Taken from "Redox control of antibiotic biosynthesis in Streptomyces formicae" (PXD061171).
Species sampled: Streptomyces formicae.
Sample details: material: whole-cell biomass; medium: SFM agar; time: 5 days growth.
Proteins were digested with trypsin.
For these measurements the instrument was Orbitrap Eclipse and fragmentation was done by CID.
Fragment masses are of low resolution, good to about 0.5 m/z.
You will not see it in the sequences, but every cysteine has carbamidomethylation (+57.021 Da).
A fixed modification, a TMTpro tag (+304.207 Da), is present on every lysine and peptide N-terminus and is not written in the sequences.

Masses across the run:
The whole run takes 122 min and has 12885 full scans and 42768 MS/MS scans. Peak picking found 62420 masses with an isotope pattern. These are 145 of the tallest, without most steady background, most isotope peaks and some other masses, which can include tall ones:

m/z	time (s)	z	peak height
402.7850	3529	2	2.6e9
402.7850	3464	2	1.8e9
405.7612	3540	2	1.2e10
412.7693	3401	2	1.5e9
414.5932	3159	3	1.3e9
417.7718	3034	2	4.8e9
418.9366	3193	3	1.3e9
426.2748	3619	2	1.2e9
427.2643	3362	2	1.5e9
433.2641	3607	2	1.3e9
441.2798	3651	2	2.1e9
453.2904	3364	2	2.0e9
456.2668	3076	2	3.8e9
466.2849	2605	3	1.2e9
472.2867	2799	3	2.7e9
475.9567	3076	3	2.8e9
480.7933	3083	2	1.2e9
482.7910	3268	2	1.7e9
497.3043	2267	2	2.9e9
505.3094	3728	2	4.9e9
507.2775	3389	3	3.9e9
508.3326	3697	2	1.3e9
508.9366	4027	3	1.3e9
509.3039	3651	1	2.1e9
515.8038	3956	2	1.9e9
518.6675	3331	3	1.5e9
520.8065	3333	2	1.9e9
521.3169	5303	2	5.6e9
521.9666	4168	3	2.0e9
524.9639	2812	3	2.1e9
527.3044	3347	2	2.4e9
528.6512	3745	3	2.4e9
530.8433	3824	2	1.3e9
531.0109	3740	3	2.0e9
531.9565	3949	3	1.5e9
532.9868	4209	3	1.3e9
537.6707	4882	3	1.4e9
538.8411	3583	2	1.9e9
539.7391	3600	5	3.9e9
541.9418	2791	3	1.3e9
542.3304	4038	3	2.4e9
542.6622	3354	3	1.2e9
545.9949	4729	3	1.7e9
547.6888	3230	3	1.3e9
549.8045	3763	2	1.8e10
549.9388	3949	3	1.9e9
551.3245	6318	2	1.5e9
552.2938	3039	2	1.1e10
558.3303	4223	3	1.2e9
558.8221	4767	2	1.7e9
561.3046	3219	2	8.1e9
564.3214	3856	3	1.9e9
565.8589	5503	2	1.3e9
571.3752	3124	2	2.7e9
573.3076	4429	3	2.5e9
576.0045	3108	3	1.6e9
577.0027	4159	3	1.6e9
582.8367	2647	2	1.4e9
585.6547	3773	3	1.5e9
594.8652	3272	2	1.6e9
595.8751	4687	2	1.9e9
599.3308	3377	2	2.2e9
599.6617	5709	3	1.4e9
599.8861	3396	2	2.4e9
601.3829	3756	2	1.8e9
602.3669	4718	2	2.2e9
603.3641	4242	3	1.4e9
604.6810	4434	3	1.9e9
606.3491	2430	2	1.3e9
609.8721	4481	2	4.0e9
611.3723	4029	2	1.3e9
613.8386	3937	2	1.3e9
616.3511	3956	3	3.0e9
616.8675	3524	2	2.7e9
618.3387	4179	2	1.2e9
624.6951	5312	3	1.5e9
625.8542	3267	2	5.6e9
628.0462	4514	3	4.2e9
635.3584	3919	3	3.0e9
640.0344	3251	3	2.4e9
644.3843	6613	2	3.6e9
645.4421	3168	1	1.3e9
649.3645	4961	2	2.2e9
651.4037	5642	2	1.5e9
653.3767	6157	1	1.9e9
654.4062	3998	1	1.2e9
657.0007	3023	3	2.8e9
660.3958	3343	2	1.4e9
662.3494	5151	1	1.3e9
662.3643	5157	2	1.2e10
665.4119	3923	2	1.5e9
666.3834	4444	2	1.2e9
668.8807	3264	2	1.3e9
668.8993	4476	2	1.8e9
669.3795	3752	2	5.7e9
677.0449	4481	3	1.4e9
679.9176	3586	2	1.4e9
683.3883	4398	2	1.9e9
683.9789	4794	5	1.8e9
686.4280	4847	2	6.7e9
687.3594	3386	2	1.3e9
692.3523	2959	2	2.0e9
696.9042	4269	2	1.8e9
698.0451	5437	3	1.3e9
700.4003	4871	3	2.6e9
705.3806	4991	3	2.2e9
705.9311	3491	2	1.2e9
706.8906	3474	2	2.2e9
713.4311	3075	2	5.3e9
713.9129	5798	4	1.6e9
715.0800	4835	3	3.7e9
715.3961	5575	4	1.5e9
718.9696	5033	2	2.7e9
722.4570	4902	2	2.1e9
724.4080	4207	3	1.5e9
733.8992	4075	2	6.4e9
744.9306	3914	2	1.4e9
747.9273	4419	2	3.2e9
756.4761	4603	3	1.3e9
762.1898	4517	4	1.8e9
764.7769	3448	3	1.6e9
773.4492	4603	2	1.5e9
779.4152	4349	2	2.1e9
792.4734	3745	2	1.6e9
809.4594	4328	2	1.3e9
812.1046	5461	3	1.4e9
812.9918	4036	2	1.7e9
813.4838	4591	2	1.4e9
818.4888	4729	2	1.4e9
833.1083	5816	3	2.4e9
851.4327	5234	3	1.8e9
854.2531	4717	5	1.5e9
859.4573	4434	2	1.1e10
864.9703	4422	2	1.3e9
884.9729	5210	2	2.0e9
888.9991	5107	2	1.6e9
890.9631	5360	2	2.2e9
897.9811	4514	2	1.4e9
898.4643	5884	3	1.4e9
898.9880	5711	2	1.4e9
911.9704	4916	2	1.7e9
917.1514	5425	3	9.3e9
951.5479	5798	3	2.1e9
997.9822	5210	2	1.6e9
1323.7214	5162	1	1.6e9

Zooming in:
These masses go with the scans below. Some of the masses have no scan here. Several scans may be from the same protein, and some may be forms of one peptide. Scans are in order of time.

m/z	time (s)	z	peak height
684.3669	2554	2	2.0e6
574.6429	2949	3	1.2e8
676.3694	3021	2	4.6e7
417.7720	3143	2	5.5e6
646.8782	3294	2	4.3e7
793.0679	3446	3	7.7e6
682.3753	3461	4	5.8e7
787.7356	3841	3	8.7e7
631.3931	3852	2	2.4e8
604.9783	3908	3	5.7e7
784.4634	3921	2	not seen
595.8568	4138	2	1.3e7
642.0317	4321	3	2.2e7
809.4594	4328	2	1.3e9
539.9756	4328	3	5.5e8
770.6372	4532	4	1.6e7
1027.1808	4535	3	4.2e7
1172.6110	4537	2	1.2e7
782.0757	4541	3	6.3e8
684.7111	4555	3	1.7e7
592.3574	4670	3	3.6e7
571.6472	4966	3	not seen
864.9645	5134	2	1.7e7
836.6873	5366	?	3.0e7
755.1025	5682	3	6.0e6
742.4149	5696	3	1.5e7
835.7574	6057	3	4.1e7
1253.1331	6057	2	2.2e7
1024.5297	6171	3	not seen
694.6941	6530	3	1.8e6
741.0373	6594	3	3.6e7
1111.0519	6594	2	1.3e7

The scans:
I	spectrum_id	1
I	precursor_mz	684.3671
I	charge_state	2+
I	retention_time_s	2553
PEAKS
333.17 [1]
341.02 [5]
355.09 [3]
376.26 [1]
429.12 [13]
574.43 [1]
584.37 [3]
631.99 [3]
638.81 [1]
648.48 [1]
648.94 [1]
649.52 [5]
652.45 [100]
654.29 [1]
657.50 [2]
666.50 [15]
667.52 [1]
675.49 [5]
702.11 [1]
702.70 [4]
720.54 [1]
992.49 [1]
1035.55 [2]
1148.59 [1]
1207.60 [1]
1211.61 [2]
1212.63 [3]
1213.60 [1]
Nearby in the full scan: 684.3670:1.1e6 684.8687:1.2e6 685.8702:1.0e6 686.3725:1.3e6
Candidate sequences:
1. AVVM(ox)AGGEGTR, more likely than not
Source protein: Mannose-1-phosphate guanylyltransferase / Phosphomannomutase (KY5_1117c, A0A291Q3S1), if the peptide is right
Identified fragments: 333.17 [y3], 1035.55 [b8], 675.49 [prec-18^2]

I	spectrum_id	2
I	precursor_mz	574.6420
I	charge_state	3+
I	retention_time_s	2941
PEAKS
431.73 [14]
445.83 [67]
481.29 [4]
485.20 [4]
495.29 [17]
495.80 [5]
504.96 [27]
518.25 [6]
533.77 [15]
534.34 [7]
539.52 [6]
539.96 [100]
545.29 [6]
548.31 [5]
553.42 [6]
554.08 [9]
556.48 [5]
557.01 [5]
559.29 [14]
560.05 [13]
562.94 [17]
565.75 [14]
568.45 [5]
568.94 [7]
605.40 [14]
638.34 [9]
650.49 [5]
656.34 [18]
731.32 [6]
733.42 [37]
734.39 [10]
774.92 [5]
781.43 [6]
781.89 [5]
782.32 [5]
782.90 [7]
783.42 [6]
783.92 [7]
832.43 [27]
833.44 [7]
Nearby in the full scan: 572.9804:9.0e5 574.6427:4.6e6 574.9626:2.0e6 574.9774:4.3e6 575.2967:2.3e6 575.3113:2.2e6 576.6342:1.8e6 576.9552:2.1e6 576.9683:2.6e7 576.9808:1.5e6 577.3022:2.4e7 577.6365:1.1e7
Candidate sequences:
1. YTSPHVQSITER, almost certain
Source protein: Dihydrofolate synthase/folylpolyglutamate synthase (KY5_2728c, A0A291Q898)
Identified fragments: 518.25 [y4], 605.40 [y5], 733.42 [y6], 832.43 [y7], 485.20 [y8^2], 533.77 [y9^2], 656.34 [b3], 445.83 [b5^2], 495.29 [b6^2], 559.29 [b7^2], 638.34 [b3-18], 734.39 [y6 iso1], 833.44 [y7 iso1]

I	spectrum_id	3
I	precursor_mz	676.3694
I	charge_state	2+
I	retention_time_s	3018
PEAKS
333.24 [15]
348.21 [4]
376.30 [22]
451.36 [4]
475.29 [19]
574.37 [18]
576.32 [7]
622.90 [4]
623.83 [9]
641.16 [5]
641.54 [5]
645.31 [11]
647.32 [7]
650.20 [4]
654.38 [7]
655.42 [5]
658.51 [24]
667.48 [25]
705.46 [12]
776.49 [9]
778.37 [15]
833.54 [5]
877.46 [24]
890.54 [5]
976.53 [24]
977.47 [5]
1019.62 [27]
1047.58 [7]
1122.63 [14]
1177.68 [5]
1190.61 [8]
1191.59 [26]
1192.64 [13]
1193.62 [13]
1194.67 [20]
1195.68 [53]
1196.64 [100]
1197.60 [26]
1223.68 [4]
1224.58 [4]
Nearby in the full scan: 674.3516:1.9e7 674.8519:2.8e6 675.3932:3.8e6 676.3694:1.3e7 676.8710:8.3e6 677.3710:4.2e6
Candidate sequences:
1. AVVMAGGEGTR, almost certain
Source protein: Mannose-1-phosphate guanylyltransferase / Phosphomannomutase (KY5_1117c, A0A291Q3S1)
Identified fragments: 333.24 [y3], 576.32 [y6], 647.32 [y7], 778.37 [y8], 877.46 [y9], 976.53 [y10], 376.30 [b1], 475.29 [b2], 574.37 [b3], 705.46 [b4], 776.49 [b5], 833.54 [b6], 890.54 [b7], 1019.62 [b8], 1177.68 [b10], 348.21 [a1], 667.48 [prec-18^2], 977.47 [y10 iso1]

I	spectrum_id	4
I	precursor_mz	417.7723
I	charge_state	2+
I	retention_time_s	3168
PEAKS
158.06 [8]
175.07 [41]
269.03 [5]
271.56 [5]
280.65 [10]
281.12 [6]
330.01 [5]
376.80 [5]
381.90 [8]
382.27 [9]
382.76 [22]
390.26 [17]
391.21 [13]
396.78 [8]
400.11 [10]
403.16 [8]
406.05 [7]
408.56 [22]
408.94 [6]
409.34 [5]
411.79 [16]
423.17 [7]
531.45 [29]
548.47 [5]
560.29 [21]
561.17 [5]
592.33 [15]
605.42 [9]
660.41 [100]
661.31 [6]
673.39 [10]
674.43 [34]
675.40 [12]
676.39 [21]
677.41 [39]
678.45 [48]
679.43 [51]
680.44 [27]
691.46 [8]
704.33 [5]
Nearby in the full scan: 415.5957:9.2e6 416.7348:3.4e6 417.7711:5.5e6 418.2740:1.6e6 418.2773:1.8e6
Candidate sequences: unknown

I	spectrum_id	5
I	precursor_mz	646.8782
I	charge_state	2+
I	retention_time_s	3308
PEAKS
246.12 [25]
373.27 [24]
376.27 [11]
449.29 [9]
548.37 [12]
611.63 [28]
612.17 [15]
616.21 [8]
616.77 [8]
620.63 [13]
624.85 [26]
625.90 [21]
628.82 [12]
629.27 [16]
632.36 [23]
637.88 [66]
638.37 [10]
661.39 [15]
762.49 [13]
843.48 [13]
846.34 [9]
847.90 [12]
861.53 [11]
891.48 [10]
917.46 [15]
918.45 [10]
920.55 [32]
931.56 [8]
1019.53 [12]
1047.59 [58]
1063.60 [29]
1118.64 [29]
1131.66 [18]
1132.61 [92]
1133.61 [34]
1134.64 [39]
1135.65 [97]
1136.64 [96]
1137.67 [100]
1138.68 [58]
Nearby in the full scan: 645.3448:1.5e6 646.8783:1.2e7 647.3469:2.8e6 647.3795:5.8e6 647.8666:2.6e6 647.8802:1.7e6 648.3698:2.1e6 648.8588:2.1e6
Candidate sequences:
1. GSVITVGEAR, almost certain
Source protein: Dihydrofolate synthase/folylpolyglutamate synthase (KY5_2728c, A0A291Q898)
Identified fragments: 246.12 [y2], 632.36 [y6], 373.27 [y7^2], 931.56 [y9], 449.29 [b2], 548.37 [b3], 661.39 [b4], 762.49 [b5], 861.53 [b6], 1047.59 [b8], 1118.64 [b9], 843.48 [b6-18], 637.88 [prec-18^2]

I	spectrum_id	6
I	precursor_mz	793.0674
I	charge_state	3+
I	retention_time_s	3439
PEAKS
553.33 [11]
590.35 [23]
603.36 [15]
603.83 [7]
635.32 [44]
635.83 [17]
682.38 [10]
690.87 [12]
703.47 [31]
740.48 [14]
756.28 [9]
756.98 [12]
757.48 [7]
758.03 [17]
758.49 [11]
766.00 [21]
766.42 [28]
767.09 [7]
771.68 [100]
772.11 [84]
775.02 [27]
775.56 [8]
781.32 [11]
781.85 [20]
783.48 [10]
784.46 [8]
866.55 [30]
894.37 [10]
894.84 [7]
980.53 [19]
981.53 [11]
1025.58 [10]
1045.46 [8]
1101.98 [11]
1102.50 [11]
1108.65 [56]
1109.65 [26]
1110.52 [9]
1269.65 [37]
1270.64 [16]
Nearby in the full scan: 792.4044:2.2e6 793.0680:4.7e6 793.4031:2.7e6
Candidate sequences:
1. VADLYNQPM(ox)NQTEHQLR, almost certain
Source protein: cAMP-binding proteins-catabolite gene activator and regulatory subunit of cAMP-dependent protein kinase (KY5_5379, A0A291QFU9)
Identified fragments: 553.33 [y4], 682.38 [y5], 783.48 [y6], 1025.58 [y8], 1269.65 [y10], 756.28 [y12^2], 894.37 [y14^2], 590.35 [b3], 703.47 [b4], 866.55 [b5], 980.53 [b6], 1108.65 [b7], 603.36 [b8^2], 1045.46 [b15^2], 1102.50 [b16^2], 766.42 [y6-17], 635.32 [y10^2 or y15^3], 1109.65 [b7 iso1], 1270.64 [y10 iso1]

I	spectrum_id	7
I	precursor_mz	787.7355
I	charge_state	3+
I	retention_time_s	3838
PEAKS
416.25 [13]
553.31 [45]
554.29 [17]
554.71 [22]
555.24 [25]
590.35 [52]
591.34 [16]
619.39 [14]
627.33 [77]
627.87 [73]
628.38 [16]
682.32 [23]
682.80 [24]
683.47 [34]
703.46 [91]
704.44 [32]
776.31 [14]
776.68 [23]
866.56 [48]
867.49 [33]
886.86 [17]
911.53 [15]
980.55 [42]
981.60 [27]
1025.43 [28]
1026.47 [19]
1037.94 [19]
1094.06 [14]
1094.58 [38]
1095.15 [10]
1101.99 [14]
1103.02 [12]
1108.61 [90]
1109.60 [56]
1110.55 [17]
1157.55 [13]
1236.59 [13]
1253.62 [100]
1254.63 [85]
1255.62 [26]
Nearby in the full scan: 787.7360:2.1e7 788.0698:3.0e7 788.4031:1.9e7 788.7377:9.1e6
Against scan 6, this peptide measures about 16.00 Da lighter. Shared peaks include scan 6's b3, b4, b5, b6, b7, y4, y5 and y8. Moved by the same mass, divided by the ion's charge: scan 6's b15^2 to 1037.94, b16^2 to 1094.06, y10 to 1253.62, y14^2 to 886.86.
Candidate sequences:
1. VADLYNQPMNQTEHQLR, almost certain
Source protein: cAMP-binding proteins-catabolite gene activator and regulatory subunit of cAMP-dependent protein kinase (KY5_5379, A0A291QFU9)
Identified fragments: 416.25 [y3], 553.31 [y4], 682.32 [y5], 911.53 [y7], 1025.43 [y8], 1253.62 [y10], 627.33 [y10^2], 886.86 [y14^2], 590.35 [b3], 703.46 [b4], 866.56 [b5], 980.55 [b6], 1108.61 [b7], 1037.94 [b15^2], 1094.06 [b16^2], 1236.59 [y10-17], 682.80 [y11-17^2 or y11-18^2], 554.29 [y4 iso1], 591.34 [b3 iso1], 704.44 [b4 iso1], 867.49 [b5 iso1], 981.60 [b6 iso1], 1026.47 [y8 iso1], 1109.60 [b7 iso1], 1254.63 [y10 iso1]

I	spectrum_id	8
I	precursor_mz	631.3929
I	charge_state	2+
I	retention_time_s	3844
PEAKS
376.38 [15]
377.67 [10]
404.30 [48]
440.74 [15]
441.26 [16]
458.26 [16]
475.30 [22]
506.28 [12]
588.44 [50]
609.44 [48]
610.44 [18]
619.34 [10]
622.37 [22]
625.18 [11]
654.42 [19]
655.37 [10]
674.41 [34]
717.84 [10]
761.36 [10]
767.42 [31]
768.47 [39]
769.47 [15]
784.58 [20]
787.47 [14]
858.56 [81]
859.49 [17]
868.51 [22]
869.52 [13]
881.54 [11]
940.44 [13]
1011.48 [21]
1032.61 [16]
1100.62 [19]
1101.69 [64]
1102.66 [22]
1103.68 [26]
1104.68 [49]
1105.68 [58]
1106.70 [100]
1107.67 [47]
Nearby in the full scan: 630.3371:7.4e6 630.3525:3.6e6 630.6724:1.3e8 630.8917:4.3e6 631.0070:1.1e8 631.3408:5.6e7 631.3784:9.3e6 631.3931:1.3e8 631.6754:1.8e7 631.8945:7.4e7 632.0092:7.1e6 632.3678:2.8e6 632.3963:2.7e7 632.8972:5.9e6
Candidate sequences:
1. VALPVTTTR, almost certain
Source protein: Mannose-1-phosphate guanylyltransferase / Phosphomannomutase (KY5_1117c, A0A291Q3S1)
Identified fragments: 674.41 [y6], 787.47 [y7], 858.56 [y8], 404.30 [b1], 475.30 [b2], 588.44 [b3], 784.58 [b5], 376.38 [a1], 622.37 [prec-18^2], 859.49 [y8 iso1]

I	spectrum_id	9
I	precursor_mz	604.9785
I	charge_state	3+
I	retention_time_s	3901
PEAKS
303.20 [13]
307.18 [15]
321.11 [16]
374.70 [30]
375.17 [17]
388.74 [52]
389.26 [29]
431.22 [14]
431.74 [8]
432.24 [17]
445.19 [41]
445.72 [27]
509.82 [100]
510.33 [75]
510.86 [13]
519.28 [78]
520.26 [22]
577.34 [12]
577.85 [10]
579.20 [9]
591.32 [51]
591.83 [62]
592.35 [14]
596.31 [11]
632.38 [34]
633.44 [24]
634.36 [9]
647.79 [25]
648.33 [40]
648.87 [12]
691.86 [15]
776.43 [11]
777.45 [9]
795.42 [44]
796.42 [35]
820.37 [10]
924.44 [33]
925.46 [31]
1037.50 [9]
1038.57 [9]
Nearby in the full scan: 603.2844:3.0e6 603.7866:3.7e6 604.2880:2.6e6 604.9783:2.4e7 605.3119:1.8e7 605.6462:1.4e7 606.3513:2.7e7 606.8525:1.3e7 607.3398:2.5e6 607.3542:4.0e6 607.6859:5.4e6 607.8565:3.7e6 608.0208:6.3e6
Candidate sequences:
1. HGGGYLEYLSEQR, almost certain
Source protein: ATPase component of ABC transporter (KY5_0005c, A0A291QNM4)
Identified fragments: 303.20 [y2], 432.24 [y3], 519.28 [y4], 632.38 [y5], 795.42 [y6], 924.44 [y7], 1037.50 [y8], 307.18 [b4^2], 776.43 [b5], 388.74 [b5^2], 445.19 [b6^2], 509.82 [b7^2], 591.32 [b8^2], 648.33 [b9^2], 691.86 [b10^2], 820.37 [b12^2], 520.26 [y4 iso1]

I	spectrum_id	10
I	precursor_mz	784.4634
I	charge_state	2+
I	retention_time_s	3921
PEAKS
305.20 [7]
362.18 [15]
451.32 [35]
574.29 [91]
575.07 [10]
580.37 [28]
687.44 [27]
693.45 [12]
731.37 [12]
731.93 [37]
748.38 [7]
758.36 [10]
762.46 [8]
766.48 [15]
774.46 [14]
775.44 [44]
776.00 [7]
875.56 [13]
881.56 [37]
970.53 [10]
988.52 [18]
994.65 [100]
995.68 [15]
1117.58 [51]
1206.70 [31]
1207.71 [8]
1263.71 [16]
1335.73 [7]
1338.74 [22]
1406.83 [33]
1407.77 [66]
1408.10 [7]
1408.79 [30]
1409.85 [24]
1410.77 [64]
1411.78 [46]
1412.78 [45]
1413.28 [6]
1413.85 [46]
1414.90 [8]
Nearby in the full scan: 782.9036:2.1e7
Candidate sequences:
1. GPDLSTIEK, almost certain
Source protein: Cell division protein FtsI [Peptidoglycan synthetase] (KY5_3768, A0A291QBA4)
Identified fragments: 451.32 [y1], 580.37 [y2], 693.45 [y3], 881.56 [y5], 994.65 [y6], 1206.70 [y8], 362.18 [b1], 574.29 [b3], 687.44 [b4], 774.46 [b5], 875.56 [b6], 988.52 [b7], 1117.58 [b8], 970.53 [b7-18], 775.44 [prec-18^2], 995.68 [y6 iso1], 1207.71 [y8 iso1]

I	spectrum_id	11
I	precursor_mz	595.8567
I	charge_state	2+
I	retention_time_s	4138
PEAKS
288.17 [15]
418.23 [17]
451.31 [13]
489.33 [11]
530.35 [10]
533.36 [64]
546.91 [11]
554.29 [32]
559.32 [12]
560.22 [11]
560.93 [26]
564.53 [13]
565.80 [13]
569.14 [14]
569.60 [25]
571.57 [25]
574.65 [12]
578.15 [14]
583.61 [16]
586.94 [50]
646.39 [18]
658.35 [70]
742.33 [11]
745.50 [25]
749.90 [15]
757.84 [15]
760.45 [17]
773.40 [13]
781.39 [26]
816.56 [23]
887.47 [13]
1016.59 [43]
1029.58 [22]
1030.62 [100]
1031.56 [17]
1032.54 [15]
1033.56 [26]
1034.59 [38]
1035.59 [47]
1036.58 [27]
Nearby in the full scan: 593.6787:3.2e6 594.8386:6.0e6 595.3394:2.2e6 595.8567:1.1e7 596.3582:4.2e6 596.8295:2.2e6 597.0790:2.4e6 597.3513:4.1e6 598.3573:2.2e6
Candidate sequences:
1. LDLVAAER, almost certain
Source protein: Mannose-1-phosphate guanylyltransferase / Phosphomannomutase (KY5_1117c, A0A291Q3S1)
Identified fragments: 658.35 [y6], 773.40 [y7], 418.23 [b1], 533.36 [b2], 646.39 [b3], 745.50 [b4], 816.56 [b5], 887.47 [b6], 1016.59 [b7], 586.94 [prec-18^2]

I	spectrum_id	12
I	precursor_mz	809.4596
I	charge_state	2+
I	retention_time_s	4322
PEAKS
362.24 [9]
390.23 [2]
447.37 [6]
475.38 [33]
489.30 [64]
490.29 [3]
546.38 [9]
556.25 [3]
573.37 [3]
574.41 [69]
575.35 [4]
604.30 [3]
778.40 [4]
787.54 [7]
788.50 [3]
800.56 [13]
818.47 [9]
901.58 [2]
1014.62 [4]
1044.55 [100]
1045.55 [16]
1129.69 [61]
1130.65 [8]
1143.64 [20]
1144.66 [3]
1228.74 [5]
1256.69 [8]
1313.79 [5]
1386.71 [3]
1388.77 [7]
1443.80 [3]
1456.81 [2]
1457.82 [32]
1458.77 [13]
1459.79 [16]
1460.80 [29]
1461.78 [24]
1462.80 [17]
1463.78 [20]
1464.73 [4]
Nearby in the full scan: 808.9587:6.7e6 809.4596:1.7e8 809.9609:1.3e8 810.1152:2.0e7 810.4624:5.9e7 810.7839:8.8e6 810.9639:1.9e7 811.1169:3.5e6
Candidate sequences:
1. GLVPETIDVGGTR, almost certain
Source protein: cAMP-binding proteins-catabolite gene activator and regulatory subunit of cAMP-dependent protein kinase (KY5_5379, A0A291QFU9)
Identified fragments: 390.23 [y4], 489.30 [y5], 604.30 [y6], 818.47 [y8], 1044.55 [y10], 1143.64 [y11], 1256.69 [y12], 362.24 [b1], 475.38 [b2], 574.41 [b3], 901.58 [b6], 1014.62 [b7], 1129.69 [b8], 1228.74 [b9], 1443.80 [b12], 447.37 [a2], 546.38 [a3], 490.29 [y5 iso1], 575.35 [b3 iso1], 1045.55 [y10 iso1], 1130.65 [b8 iso1], 1144.66 [y11 iso1]

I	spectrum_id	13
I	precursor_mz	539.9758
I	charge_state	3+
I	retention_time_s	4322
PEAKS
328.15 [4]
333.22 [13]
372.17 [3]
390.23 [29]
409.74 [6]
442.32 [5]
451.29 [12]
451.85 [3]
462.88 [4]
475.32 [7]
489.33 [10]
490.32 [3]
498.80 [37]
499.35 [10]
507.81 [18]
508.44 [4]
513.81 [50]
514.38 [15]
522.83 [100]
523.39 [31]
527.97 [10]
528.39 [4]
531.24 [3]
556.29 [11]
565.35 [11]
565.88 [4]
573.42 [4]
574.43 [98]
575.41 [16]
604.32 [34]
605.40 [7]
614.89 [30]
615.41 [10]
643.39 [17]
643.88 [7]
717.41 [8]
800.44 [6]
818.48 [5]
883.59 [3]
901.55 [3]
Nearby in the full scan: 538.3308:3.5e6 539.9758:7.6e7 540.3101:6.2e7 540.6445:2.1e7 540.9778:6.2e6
Same neutral mass as scan 12, at another charge and at about the same time. The peaks in common include that scan's b2, b3, b6, y4, y5, y6 and y8.
Candidate sequences:
1. GLVPETIDVGGTR, almost certain
Source protein: cAMP-binding proteins-catabolite gene activator and regulatory subunit of cAMP-dependent protein kinase (KY5_5379, A0A291QFU9)
Identified fragments: 333.22 [y3], 390.23 [y4], 489.33 [y5], 604.32 [y6], 717.41 [y7], 818.48 [y8], 409.74 [y8^2], 522.83 [y10^2], 475.32 [b2], 574.43 [b3], 901.55 [b6], 451.29 [b6^2], 507.81 [b7^2], 565.35 [b8^2], 614.89 [b9^2], 643.39 [b10^2], 372.17 [y4-18], 513.81 [y10-18^2], 883.59 [b6-18], 442.32 [b6-18^2], 498.80 [b7-18^2], 556.29 [b8-18^2 or b3-18], 490.32 [y5 iso1], 575.41 [b3 iso1], 605.40 [y6 iso1]

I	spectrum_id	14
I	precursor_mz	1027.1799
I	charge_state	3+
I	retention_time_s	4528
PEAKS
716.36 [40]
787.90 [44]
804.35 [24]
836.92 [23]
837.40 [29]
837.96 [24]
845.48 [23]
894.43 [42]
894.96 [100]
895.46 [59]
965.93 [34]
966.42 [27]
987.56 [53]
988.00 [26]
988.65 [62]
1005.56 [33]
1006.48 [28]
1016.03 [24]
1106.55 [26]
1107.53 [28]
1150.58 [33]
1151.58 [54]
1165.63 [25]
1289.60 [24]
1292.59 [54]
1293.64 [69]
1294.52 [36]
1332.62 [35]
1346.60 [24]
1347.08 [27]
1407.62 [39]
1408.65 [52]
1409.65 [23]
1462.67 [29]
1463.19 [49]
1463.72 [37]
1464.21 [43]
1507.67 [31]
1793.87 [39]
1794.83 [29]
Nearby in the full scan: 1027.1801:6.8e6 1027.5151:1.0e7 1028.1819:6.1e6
Candidate sequences:
1. IAEQVAAYHGTQVDWTTTSPDDLTR, highly likely
Source protein: Mannose-1-phosphate guanylyltransferase / Phosphomannomutase (KY5_1117c, A0A291Q3S1)
Identified fragments: 716.36 [y6], 1005.56 [y9], 1106.55 [y10], 1292.59 [y11], 1407.62 [y12], 965.93 [y17^2], 845.48 [b5], 1150.58 [b8], 787.90 [b12^2], 837.40 [b13^2], 894.96 [b14^2], 988.00 [b15^2], 1346.60 [b22^2]

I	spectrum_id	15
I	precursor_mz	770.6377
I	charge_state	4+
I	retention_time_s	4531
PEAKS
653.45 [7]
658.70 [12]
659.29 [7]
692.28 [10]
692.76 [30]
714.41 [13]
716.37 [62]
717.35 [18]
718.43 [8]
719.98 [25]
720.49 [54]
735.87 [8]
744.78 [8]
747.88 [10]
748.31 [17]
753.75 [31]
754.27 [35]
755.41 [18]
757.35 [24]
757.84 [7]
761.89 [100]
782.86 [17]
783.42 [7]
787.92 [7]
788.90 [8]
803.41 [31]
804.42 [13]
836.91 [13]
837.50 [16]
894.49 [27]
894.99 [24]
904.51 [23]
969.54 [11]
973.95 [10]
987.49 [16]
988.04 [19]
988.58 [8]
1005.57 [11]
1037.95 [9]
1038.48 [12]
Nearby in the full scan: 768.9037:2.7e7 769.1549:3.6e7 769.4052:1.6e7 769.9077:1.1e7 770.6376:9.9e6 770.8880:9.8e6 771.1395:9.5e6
Same neutral mass as scan 14, at another charge and at about the same time. Recurring here: that scan's b13^2, b14^2, y6 and y9.
Candidate sequences:
1. IAEQVAAYHGTQVDWTTTSPDDLTR, highly likely
Source protein: Mannose-1-phosphate guanylyltransferase / Phosphomannomutase (KY5_1117c, A0A291Q3S1)
Identified fragments: 716.37 [y6], 803.41 [y7], 904.51 [y8], 1005.57 [y9], 754.27 [y13^2], 836.91 [b13^2], 894.49 [b14^2], 717.35 [y6 iso1], 804.42 [y7 iso1]

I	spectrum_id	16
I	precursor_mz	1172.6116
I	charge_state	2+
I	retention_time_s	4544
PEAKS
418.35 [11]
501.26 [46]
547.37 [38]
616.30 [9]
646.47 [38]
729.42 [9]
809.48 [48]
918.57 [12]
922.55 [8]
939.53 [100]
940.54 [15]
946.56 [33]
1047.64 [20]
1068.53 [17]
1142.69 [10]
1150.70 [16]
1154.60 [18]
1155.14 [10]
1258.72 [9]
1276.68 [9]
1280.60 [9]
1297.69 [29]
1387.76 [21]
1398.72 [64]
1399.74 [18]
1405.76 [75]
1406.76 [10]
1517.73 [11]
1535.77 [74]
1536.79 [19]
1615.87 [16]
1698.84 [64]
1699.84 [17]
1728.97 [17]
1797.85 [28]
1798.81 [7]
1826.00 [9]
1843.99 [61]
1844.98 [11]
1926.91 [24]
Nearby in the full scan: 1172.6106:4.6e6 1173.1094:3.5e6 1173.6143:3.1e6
Candidate sequences:
1. LEVYHTQTEPIIDYYR, almost certain
Source protein: Adenylate kinase (adk, A0A291QEC6)
Identified fragments: 501.26 [y3], 616.30 [y4], 729.42 [y5], 939.53 [y7], 1068.53 [y8], 1297.69 [y10], 1398.72 [y11], 1535.77 [y12], 1698.84 [y13], 1797.85 [y14], 1926.91 [y15], 418.35 [b1], 547.37 [b2], 646.47 [b3], 809.48 [b4], 946.56 [b5], 1047.64 [b6], 1276.68 [b8], 1405.76 [b9], 1615.87 [b11], 1728.97 [b12], 1843.99 [b13], 1280.60 [y10-17], 1517.73 [y12-18], 1258.72 [b8-18], 1387.76 [b9-18], 1826.00 [b13-18], 918.57 [a5], 922.55 [b13^2 or y7-17], 940.54 [y7 iso1], 1399.74 [y11 iso1], 1406.76 [b9 iso1], 1536.79 [y12 iso1], 1699.84 [y13 iso1], 1798.81 [y14 iso1], 1844.98 [b13 iso1]

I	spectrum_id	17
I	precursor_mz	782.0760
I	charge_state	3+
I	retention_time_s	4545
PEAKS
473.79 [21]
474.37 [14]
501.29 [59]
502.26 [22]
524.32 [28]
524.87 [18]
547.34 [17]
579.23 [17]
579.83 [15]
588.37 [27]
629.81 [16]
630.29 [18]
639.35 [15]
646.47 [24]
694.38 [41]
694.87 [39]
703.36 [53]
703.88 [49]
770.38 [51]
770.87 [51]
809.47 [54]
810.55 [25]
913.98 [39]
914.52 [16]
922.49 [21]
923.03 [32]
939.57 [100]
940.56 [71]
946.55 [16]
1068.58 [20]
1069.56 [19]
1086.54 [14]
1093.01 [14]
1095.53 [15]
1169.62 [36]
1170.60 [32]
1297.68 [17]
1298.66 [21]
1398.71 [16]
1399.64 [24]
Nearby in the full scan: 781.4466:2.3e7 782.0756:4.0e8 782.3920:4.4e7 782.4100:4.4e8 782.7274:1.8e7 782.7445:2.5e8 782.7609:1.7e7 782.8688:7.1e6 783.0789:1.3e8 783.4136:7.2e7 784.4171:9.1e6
Same neutral mass as scan 16, at another charge and at about the same time. Shared peaks include scan 16's b3, b4, b5, y3, y7, y8, y10 and y11.
Candidate sequences:
1. LEVYHTQTEPIIDYYR, almost certain
Source protein: Adenylate kinase (adk, A0A291QEC6)
Identified fragments: 501.29 [y3], 939.57 [y7], 1068.58 [y8], 1169.62 [y9], 1297.68 [y10], 1398.71 [y11], 547.34 [b2], 646.47 [b3], 809.47 [b4], 946.55 [b5], 473.79 [b5^2], 524.32 [b6^2], 588.37 [b7^2], 639.35 [b8^2], 703.36 [b9^2], 629.81 [b8-18^2], 694.38 [b9-18^2], 922.49 [b13^2 or y7-17], 502.26 [y3 iso1], 810.55 [b4 iso1], 940.56 [y7 iso1], 1170.60 [y9 iso1]

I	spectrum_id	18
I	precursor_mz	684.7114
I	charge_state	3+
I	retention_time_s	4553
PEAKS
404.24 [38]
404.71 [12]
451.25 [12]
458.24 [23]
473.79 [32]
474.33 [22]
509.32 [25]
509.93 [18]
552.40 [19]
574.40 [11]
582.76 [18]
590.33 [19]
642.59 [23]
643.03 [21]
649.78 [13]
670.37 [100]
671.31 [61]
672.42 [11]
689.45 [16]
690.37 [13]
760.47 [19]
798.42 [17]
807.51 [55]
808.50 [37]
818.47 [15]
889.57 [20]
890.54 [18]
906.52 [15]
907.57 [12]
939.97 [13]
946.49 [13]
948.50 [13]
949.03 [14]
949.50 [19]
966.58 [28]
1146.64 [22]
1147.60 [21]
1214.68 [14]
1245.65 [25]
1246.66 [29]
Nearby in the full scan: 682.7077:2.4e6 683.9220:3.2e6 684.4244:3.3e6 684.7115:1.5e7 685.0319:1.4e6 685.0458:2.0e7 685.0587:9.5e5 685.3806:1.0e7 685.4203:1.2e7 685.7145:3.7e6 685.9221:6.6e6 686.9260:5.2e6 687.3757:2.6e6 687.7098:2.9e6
Candidate sequences:
1. VWVAEGAEVHPDAVLR, almost certain
Source protein: Mannose-1-phosphate guanylyltransferase / Phosphomannomutase (KY5_1117c, A0A291Q3S1)
Identified fragments: 458.24 [y4], 670.37 [y6], 807.51 [y7], 906.52 [y8], 582.76 [y11^2], 404.24 [b1], 590.33 [b2], 689.45 [b3], 760.47 [b4], 889.57 [b5], 946.49 [b6], 473.79 [b6^2], 1146.64 [b8], 1245.65 [b9], 939.97 [b15^2], 509.32 [y9-18^2 or b7^2]

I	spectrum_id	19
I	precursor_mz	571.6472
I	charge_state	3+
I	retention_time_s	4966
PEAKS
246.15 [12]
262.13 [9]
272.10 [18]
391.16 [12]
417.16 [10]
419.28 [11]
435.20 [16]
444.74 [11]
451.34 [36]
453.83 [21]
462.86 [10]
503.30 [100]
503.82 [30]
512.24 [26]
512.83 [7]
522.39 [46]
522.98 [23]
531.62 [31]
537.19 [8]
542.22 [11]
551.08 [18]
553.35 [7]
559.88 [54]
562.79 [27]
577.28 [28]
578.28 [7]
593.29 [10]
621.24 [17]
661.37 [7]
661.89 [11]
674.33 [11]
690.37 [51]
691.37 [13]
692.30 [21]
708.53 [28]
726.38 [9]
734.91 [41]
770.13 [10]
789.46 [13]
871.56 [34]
Candidate sequences:
1. AFVNTSVIWESR, almost certain
Source protein: Mannose-1-phosphate guanylyltransferase / Phosphomannomutase (KY5_1117c, A0A291Q3S1)
Identified fragments: 262.13 [y2], 391.16 [y3], 577.28 [y4], 690.37 [y5], 789.46 [y6], 462.86 [b6^2], 512.24 [b7^2], 661.89 [b9^2], 726.38 [b10^2], 770.13 [b11^2], 453.83 [b6-18^2], 503.30 [b7-18^2], 559.88 [b8-18^2], 578.28 [y4 iso1], 691.37 [y5 iso1]

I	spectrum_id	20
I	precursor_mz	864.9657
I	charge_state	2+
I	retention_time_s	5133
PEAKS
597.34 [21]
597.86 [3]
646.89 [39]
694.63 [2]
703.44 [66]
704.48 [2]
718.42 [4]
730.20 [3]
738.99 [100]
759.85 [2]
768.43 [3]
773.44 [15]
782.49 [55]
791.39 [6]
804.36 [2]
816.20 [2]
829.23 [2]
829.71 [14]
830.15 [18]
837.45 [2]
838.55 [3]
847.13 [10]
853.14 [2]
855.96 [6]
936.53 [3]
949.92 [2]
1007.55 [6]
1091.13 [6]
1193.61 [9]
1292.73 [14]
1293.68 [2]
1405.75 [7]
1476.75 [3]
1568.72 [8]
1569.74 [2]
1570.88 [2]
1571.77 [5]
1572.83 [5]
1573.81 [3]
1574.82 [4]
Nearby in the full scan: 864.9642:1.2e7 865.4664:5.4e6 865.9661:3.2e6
Candidate sequences:
1. QREFAAGEVLASF, almost certain
Source protein: cAMP-binding proteins-catabolite gene activator and regulatory subunit of cAMP-dependent protein kinase (KY5_5379, A0A291QFU9)
Identified fragments: 718.42 [b3], 936.53 [b5], 1007.55 [b6], 1193.61 [b8], 597.34 [b8^2], 1292.73 [b9], 646.89 [b9^2], 1405.75 [b10], 703.44 [b10^2], 1476.75 [b11], 738.99 [b11^2], 782.49 [b12^2], 773.44 [b12-18^2], 837.45 [a4], 855.96 [prec-18^2], 1293.68 [b9 iso1]

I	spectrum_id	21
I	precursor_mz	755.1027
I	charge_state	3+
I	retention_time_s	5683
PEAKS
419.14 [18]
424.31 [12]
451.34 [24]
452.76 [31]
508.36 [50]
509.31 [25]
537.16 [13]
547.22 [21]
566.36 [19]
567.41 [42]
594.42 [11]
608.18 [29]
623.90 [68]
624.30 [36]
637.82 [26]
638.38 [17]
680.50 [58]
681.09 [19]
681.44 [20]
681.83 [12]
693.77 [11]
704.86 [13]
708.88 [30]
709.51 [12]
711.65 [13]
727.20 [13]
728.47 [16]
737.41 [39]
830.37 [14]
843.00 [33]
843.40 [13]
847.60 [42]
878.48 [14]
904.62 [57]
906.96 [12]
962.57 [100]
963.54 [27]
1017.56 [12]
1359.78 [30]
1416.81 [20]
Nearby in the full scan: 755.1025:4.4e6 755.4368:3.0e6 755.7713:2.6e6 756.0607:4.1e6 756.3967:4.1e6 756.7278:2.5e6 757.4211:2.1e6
Candidate sequences:
1. IEPGEVFGILGPNGAGK, almost certain
Source protein: ABC-type xenobiotic transporter (KY5_1291, A0A291Q3M3)
Identified fragments: 451.34 [y1], 508.36 [y2], 847.60 [y6], 424.31 [y6^2], 904.62 [y7], 452.76 [y7^2], 1017.56 [y8], 594.42 [y10^2], 547.22 [b2], 567.41 [b8^2], 623.90 [b9^2], 1359.78 [b10], 680.50 [b10^2], 1416.81 [b11], 708.88 [b11^2], 843.00 [b14^2], 878.48 [b15^2], 906.96 [b16^2]

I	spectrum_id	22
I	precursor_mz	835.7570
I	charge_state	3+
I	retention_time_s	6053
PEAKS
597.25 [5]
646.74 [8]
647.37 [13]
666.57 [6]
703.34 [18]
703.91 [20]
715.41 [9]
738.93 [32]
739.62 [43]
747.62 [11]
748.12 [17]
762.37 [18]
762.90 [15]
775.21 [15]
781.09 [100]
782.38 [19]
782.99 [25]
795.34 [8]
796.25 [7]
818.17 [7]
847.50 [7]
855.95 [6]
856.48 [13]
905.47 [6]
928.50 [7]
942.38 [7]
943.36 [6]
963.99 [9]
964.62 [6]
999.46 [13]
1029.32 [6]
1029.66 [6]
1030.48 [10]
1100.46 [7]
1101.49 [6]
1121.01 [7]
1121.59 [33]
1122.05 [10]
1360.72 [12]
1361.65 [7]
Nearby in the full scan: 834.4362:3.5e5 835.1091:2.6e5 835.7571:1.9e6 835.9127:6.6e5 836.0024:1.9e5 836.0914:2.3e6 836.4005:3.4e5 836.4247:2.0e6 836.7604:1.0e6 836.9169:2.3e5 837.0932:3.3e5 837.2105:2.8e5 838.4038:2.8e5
Compared with scan 20, this peptide measures about 776.33 Da heavier. Shared peaks include that scan's b8^2, b9^2, b10^2, b11^2 and b12^2.
Candidate sequences:
1. QREFAAGEVLASFGSAADEVF, highly likely
Source protein: cAMP-binding proteins-catabolite gene activator and regulatory subunit of cAMP-dependent protein kinase (KY5_5379, A0A291QFU9)
Identified fragments: 795.34 [y8], 942.38 [y9], 1029.32 [y10], 1100.46 [y11], 597.25 [b8^2], 646.74 [b9^2], 703.34 [b10^2], 738.93 [b11^2], 782.38 [b12^2], 855.95 [b13^2], 963.99 [b16^2], 999.46 [b17^2], 1121.01 [b19^2]

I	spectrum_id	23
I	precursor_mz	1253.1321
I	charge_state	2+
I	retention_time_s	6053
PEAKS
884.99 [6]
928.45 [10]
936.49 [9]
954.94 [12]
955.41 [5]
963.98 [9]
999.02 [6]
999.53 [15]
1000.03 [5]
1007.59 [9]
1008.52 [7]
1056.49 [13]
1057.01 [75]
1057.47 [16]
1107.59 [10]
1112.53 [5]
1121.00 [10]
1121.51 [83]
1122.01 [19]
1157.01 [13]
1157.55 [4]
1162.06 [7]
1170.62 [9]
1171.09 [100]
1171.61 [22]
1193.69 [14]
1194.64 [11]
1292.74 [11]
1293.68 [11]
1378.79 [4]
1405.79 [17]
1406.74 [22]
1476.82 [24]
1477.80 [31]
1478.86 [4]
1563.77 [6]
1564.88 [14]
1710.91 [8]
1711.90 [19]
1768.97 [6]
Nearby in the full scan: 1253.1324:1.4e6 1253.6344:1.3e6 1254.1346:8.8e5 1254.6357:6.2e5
Against scan 20, the neutral mass is about 776.33 Da heavier. Shared peaks include that scan's b5, b6, b8, b9, b10 and b11. Shifted by that mass, divided by the ion's charge: scan 20's b12^2 to 1171.09 (b20^2 here).
Candidate sequences:
1. QREFAAGEVLASFGSAADEVF, almost certain
Source protein: cAMP-binding proteins-catabolite gene activator and regulatory subunit of cAMP-dependent protein kinase (KY5_5379, A0A291QFU9)
Identified fragments: 936.49 [b5], 1007.59 [b6], 1193.69 [b8], 1292.74 [b9], 1405.79 [b10], 1476.82 [b11], 1563.77 [b12], 1710.91 [b13], 999.02 [b17^2], 1057.01 [b18^2], 1121.51 [b19^2], 1171.09 [b20^2], 1008.52 [b6 iso1], 1194.64 [b8 iso1], 1293.68 [b9 iso1]

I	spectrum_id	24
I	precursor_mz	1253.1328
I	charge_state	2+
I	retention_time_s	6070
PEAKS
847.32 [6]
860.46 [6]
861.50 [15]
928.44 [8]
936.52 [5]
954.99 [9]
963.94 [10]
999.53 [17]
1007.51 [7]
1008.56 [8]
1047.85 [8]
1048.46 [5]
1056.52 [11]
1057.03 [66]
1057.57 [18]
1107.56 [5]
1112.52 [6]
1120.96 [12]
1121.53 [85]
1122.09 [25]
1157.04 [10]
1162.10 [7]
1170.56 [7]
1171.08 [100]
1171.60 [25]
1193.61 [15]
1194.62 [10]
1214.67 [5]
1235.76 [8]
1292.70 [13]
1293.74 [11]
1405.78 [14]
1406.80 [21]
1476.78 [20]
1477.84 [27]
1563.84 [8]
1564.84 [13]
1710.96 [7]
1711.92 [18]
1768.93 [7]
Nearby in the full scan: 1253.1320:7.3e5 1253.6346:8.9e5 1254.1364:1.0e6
The same precursor as scan 23 and at about the same time. Shared peaks include that scan's b9, b10, b11, b12, b13, b18^2, b19^2 and b20^2.
Candidate sequences:
1. QREFAAGEVLASFGSAADEVF, almost certain
Source protein: cAMP-binding proteins-catabolite gene activator and regulatory subunit of cAMP-dependent protein kinase (KY5_5379, A0A291QFU9)
Identified fragments: 936.52 [b5], 1007.51 [b6], 1193.61 [b8], 1292.70 [b9], 1405.78 [b10], 1476.78 [b11], 1563.84 [b12], 1710.96 [b13], 1057.03 [b18^2], 1121.53 [b19^2], 1171.08 [b20^2], 847.32 [b4-18], 1194.62 [b8 iso1], 1293.74 [b9 iso1]

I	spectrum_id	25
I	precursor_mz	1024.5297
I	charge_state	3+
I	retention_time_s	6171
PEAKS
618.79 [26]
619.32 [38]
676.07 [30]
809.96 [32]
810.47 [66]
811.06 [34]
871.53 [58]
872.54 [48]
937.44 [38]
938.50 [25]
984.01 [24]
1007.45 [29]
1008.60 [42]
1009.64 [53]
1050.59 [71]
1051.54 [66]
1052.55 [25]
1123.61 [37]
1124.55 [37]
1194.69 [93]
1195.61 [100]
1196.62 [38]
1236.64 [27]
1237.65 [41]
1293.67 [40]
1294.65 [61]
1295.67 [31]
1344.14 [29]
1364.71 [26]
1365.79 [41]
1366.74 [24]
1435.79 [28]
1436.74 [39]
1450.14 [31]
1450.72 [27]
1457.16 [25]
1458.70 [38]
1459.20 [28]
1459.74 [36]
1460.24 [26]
Candidate sequences:
1. EESTWLWIDTAAAVADHGEAQVLVR, highly likely
Source protein: Uncharacterized protein (KY5_1761c, A0A291Q4Z7)
Identified fragments: 871.53 [y8], 1008.60 [y9], 1123.61 [y10], 1194.69 [y11], 1364.71 [y13], 1435.79 [y14], 937.44 [b5], 1050.59 [b6], 1236.64 [b7], 618.79 [b7^2], 1293.67 [y12 or b21^2], 938.50 [b5 iso1]

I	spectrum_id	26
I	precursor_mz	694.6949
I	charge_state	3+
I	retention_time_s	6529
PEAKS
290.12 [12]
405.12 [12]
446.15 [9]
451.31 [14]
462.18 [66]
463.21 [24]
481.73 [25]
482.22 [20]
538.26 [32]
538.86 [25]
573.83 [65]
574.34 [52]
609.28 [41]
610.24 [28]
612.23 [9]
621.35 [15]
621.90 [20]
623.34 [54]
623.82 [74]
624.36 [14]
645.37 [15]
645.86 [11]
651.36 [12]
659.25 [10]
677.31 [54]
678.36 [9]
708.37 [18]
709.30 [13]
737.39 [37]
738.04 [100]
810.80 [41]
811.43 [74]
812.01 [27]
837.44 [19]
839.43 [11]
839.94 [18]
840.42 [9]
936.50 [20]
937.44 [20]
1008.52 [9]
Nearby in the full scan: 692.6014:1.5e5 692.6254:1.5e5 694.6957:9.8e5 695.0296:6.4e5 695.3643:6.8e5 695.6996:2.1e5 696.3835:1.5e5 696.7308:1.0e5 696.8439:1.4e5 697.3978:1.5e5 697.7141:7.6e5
Candidate sequences:
1. DADTLAALAVEVFGDDR, highly likely
Source protein: Dihydrofolate synthase/folylpolyglutamate synthase (KY5_2728c, A0A291Q898)
Identified fragments: 290.12 [y2], 405.12 [y3], 462.18 [y4], 609.28 [y5], 708.37 [y6], 837.44 [y7], 936.50 [y8], 538.26 [b8^2], 573.83 [b9^2], 623.82 [b10^2], 737.39 [b12^2], 811.43 [b13^2], 839.94 [b14^2], 463.21 [y4 iso1]

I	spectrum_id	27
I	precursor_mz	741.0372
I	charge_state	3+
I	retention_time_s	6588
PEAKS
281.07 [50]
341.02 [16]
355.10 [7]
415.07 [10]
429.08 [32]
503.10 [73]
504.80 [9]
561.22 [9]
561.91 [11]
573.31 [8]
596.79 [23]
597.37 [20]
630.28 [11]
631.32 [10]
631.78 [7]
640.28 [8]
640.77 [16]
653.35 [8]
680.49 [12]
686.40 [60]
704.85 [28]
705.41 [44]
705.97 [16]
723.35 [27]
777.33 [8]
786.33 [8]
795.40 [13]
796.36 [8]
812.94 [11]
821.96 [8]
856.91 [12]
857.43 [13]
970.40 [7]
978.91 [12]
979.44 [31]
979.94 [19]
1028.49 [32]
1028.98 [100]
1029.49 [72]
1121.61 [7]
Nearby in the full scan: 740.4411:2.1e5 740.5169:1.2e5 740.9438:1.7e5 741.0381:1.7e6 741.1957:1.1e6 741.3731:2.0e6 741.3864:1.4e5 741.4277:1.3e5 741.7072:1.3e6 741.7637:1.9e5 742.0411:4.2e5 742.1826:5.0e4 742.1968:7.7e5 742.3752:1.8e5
Relative to scan 22, the neutral mass is about 284.16 Da lighter. Recurring here: scan 22's y8 and y10. Shifted by that mass, divided by the ion's charge: that scan's b9^2 to 504.80 (b7^2 here), b11^2 to 596.79 (b9^2 here), b12^2 to 640.77 (b10^2 here), b17^2 to 857.43 (b15^2 here).
Candidate sequences:
1. EFAAGEVLASFGSAADEVF, about even
Source protein: cAMP-binding proteins-catabolite gene activator and regulatory subunit of cAMP-dependent protein kinase (KY5_5379, A0A291QFU9), if the peptide is right
Identified fragments: 795.40 [y8], 1029.49 [y10], 723.35 [b4], 504.80 [b7^2], 1121.61 [b8], 596.79 [b9^2], 640.77 [b10^2], 786.33 [b13^2], 857.43 [b15^2], 979.44 [b17^2], 1028.98 [b18^2], 704.85 [b11-18^2], 777.33 [y8-18 or b13-18^2], 796.36 [y8 iso1]

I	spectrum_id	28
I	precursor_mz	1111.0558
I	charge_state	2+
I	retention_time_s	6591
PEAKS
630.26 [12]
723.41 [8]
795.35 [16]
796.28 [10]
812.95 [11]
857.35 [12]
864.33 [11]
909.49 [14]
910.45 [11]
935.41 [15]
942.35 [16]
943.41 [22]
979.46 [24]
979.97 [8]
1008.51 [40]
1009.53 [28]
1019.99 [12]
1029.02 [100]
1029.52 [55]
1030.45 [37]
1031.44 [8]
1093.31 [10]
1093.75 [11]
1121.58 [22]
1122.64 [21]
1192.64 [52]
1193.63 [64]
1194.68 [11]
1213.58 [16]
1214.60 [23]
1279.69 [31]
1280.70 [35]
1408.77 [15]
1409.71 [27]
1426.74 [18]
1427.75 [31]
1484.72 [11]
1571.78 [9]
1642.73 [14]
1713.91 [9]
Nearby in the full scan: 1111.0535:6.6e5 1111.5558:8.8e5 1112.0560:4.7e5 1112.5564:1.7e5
Against scan 22, this peptide measures about 284.15 Da lighter. Recurring here: scan 22's y8, y9 and y10.
Candidate sequences:
1. EFAAGEVLASFGSAADEVF, highly likely
Source protein: cAMP-binding proteins-catabolite gene activator and regulatory subunit of cAMP-dependent protein kinase (KY5_5379, A0A291QFU9)
Identified fragments: 795.35 [y8], 942.35 [y9], 1029.52 [y10], 1213.58 [y12], 723.41 [b4], 909.49 [b6], 1008.51 [b7], 1121.58 [b8], 1192.64 [b9], 1279.69 [b10], 1426.74 [b11], 1408.77 [b11-18], 796.28 [y8 iso1], 1009.53 [b7 iso1], 1030.45 [y10 iso1]

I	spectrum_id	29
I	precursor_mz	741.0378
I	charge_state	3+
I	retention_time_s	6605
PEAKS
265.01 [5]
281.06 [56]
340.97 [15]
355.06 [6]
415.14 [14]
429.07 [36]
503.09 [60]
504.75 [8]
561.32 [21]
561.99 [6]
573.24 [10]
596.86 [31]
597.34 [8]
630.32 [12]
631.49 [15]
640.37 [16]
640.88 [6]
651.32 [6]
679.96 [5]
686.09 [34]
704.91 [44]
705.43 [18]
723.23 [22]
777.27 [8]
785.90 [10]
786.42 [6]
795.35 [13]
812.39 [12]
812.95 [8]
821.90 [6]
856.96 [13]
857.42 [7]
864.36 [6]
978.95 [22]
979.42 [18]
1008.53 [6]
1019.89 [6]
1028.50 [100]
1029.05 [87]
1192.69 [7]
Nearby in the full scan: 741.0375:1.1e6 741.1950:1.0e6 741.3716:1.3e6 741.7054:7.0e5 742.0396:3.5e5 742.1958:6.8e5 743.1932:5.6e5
The same neutral mass as scan 28, at another charge and at about the same time. The peaks in common include that scan's b4, b7, b9 and y8.
Candidate sequences:
1. EFAAGEVLASFGSAADEVF, highly likely
Source protein: cAMP-binding proteins-catabolite gene activator and regulatory subunit of cAMP-dependent protein kinase (KY5_5379, A0A291QFU9)
Identified fragments: 265.01 [y2], 651.32 [y6], 795.35 [y8], 723.23 [b4], 1008.53 [b7], 504.75 [b7^2], 561.32 [b8^2], 1192.69 [b9], 596.86 [b9^2], 640.37 [b10^2], 785.90 [b13^2], 821.90 [b14^2], 856.96 [b15^2], 978.95 [b17^2], 1028.50 [b18^2], 561.99 [y5-18], 631.49 [b10-18^2], 704.91 [b11-18^2], 812.39 [b14-18^2]

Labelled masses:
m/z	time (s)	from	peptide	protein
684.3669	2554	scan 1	AVVM(ox)AGGEGTR (uncertain)	Mannose-1-phosphate guanylyltransferase / Phosphomannomutase (A0A291Q3S1), if the peptide is right
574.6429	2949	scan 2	YTSPHVQSITER	Dihydrofolate synthase/folylpolyglutamate synthase (A0A291Q898)
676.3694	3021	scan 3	AVVMAGGEGTR	Mannose-1-phosphate guanylyltransferase / Phosphomannomutase (A0A291Q3S1)
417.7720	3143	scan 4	no label	-
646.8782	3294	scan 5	GSVITVGEAR	Dihydrofolate synthase/folylpolyglutamate synthase (A0A291Q898)
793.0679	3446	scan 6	VADLYNQPM(ox)NQTEHQLR	cAMP-binding proteins-catabolite gene activator and regulatory subunit of cAMP-dependent protein kinase (A0A291QFU9)
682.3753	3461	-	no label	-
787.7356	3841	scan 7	VADLYNQPMNQTEHQLR	cAMP-binding proteins-catabolite gene activator and regulatory subunit of cAMP-dependent protein kinase (A0A291QFU9)
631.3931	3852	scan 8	VALPVTTTR	Mannose-1-phosphate guanylyltransferase / Phosphomannomutase (A0A291Q3S1)
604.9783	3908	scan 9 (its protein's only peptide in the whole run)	HGGGYLEYLSEQR	ATPase component of ABC transporter (A0A291QNM4) (rests on one peptide)
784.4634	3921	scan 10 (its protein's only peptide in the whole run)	GPDLSTIEK	Cell division protein FtsI [Peptidoglycan synthetase] (A0A291QBA4) (rests on one peptide)
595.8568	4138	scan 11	LDLVAAER	Mannose-1-phosphate guanylyltransferase / Phosphomannomutase (A0A291Q3S1)
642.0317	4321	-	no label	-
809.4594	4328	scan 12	GLVPETIDVGGTR	cAMP-binding proteins-catabolite gene activator and regulatory subunit of cAMP-dependent protein kinase (A0A291QFU9)
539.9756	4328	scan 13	GLVPETIDVGGTR	cAMP-binding proteins-catabolite gene activator and regulatory subunit of cAMP-dependent protein kinase (A0A291QFU9)
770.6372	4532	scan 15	IAEQVAAYHGTQVDWTTTSPDDLTR	Mannose-1-phosphate guanylyltransferase / Phosphomannomutase (A0A291Q3S1)
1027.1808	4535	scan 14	IAEQVAAYHGTQVDWTTTSPDDLTR	Mannose-1-phosphate guanylyltransferase / Phosphomannomutase (A0A291Q3S1)
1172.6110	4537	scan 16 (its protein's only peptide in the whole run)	LEVYHTQTEPIIDYYR	adk (rests on one peptide)
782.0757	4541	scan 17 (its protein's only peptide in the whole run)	LEVYHTQTEPIIDYYR	adk (rests on one peptide)
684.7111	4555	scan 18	VWVAEGAEVHPDAVLR	Mannose-1-phosphate guanylyltransferase / Phosphomannomutase (A0A291Q3S1)
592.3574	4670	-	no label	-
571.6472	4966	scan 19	AFVNTSVIWESR	Mannose-1-phosphate guanylyltransferase / Phosphomannomutase (A0A291Q3S1)
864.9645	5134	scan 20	QREFAAGEVLASF	cAMP-binding proteins-catabolite gene activator and regulatory subunit of cAMP-dependent protein kinase (A0A291QFU9)
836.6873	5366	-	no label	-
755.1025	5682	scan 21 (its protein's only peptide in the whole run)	IEPGEVFGILGPNGAGK	ABC-type xenobiotic transporter (A0A291Q3M3) (rests on one peptide)
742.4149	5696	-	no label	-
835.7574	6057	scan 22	QREFAAGEVLASFGSAADEVF	cAMP-binding proteins-catabolite gene activator and regulatory subunit of cAMP-dependent protein kinase (A0A291QFU9)
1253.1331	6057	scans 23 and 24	QREFAAGEVLASFGSAADEVF	cAMP-binding proteins-catabolite gene activator and regulatory subunit of cAMP-dependent protein kinase (A0A291QFU9)
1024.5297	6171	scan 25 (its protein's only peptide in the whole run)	EESTWLWIDTAAAVADHGEAQVLVR	Uncharacterized protein (A0A291Q4Z7) (rests on one peptide)
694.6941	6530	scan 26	DADTLAALAVEVFGDDR	Dihydrofolate synthase/folylpolyglutamate synthase (A0A291Q898)
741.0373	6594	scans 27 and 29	EFAAGEVLASFGSAADEVF	cAMP-binding proteins-catabolite gene activator and regulatory subunit of cAMP-dependent protein kinase (A0A291QFU9)
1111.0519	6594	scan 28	EFAAGEVLASFGSAADEVF	cAMP-binding proteins-catabolite gene activator and regulatory subunit of cAMP-dependent protein kinase (A0A291QFU9)

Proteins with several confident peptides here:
- Scans 2, 5 and 26: 3 peptides of Dihydrofolate synthase/folylpolyglutamate synthase (KY5_2728c, A0A291Q898). These scans cover residues 150-161, 456-472 and 505-514 of its 520 residues.
- Scans 3, 8, 11, 14, 15, 18 and 19: 6 peptides of Mannose-1-phosphate guanylyltransferase / Phosphomannomutase (KY5_1117c, A0A291Q3S1). These scans cover residues 3-13, 250-265, 368-379, 645-652 and 657-690 of its 831 residues. Scan 1 may belong here too.
- Scans 6, 7, 12, 13, 20, 22, 23, 24, 28 and 29: 5 peptides of cAMP-binding proteins-catabolite gene activator and regulatory subunit of cAMP-dependent protein kinase (KY5_5379, A0A291QFU9). These scans cover residues 113-133, 269-285 and 360-372 of its 468 residues. Scan 27 may belong here too.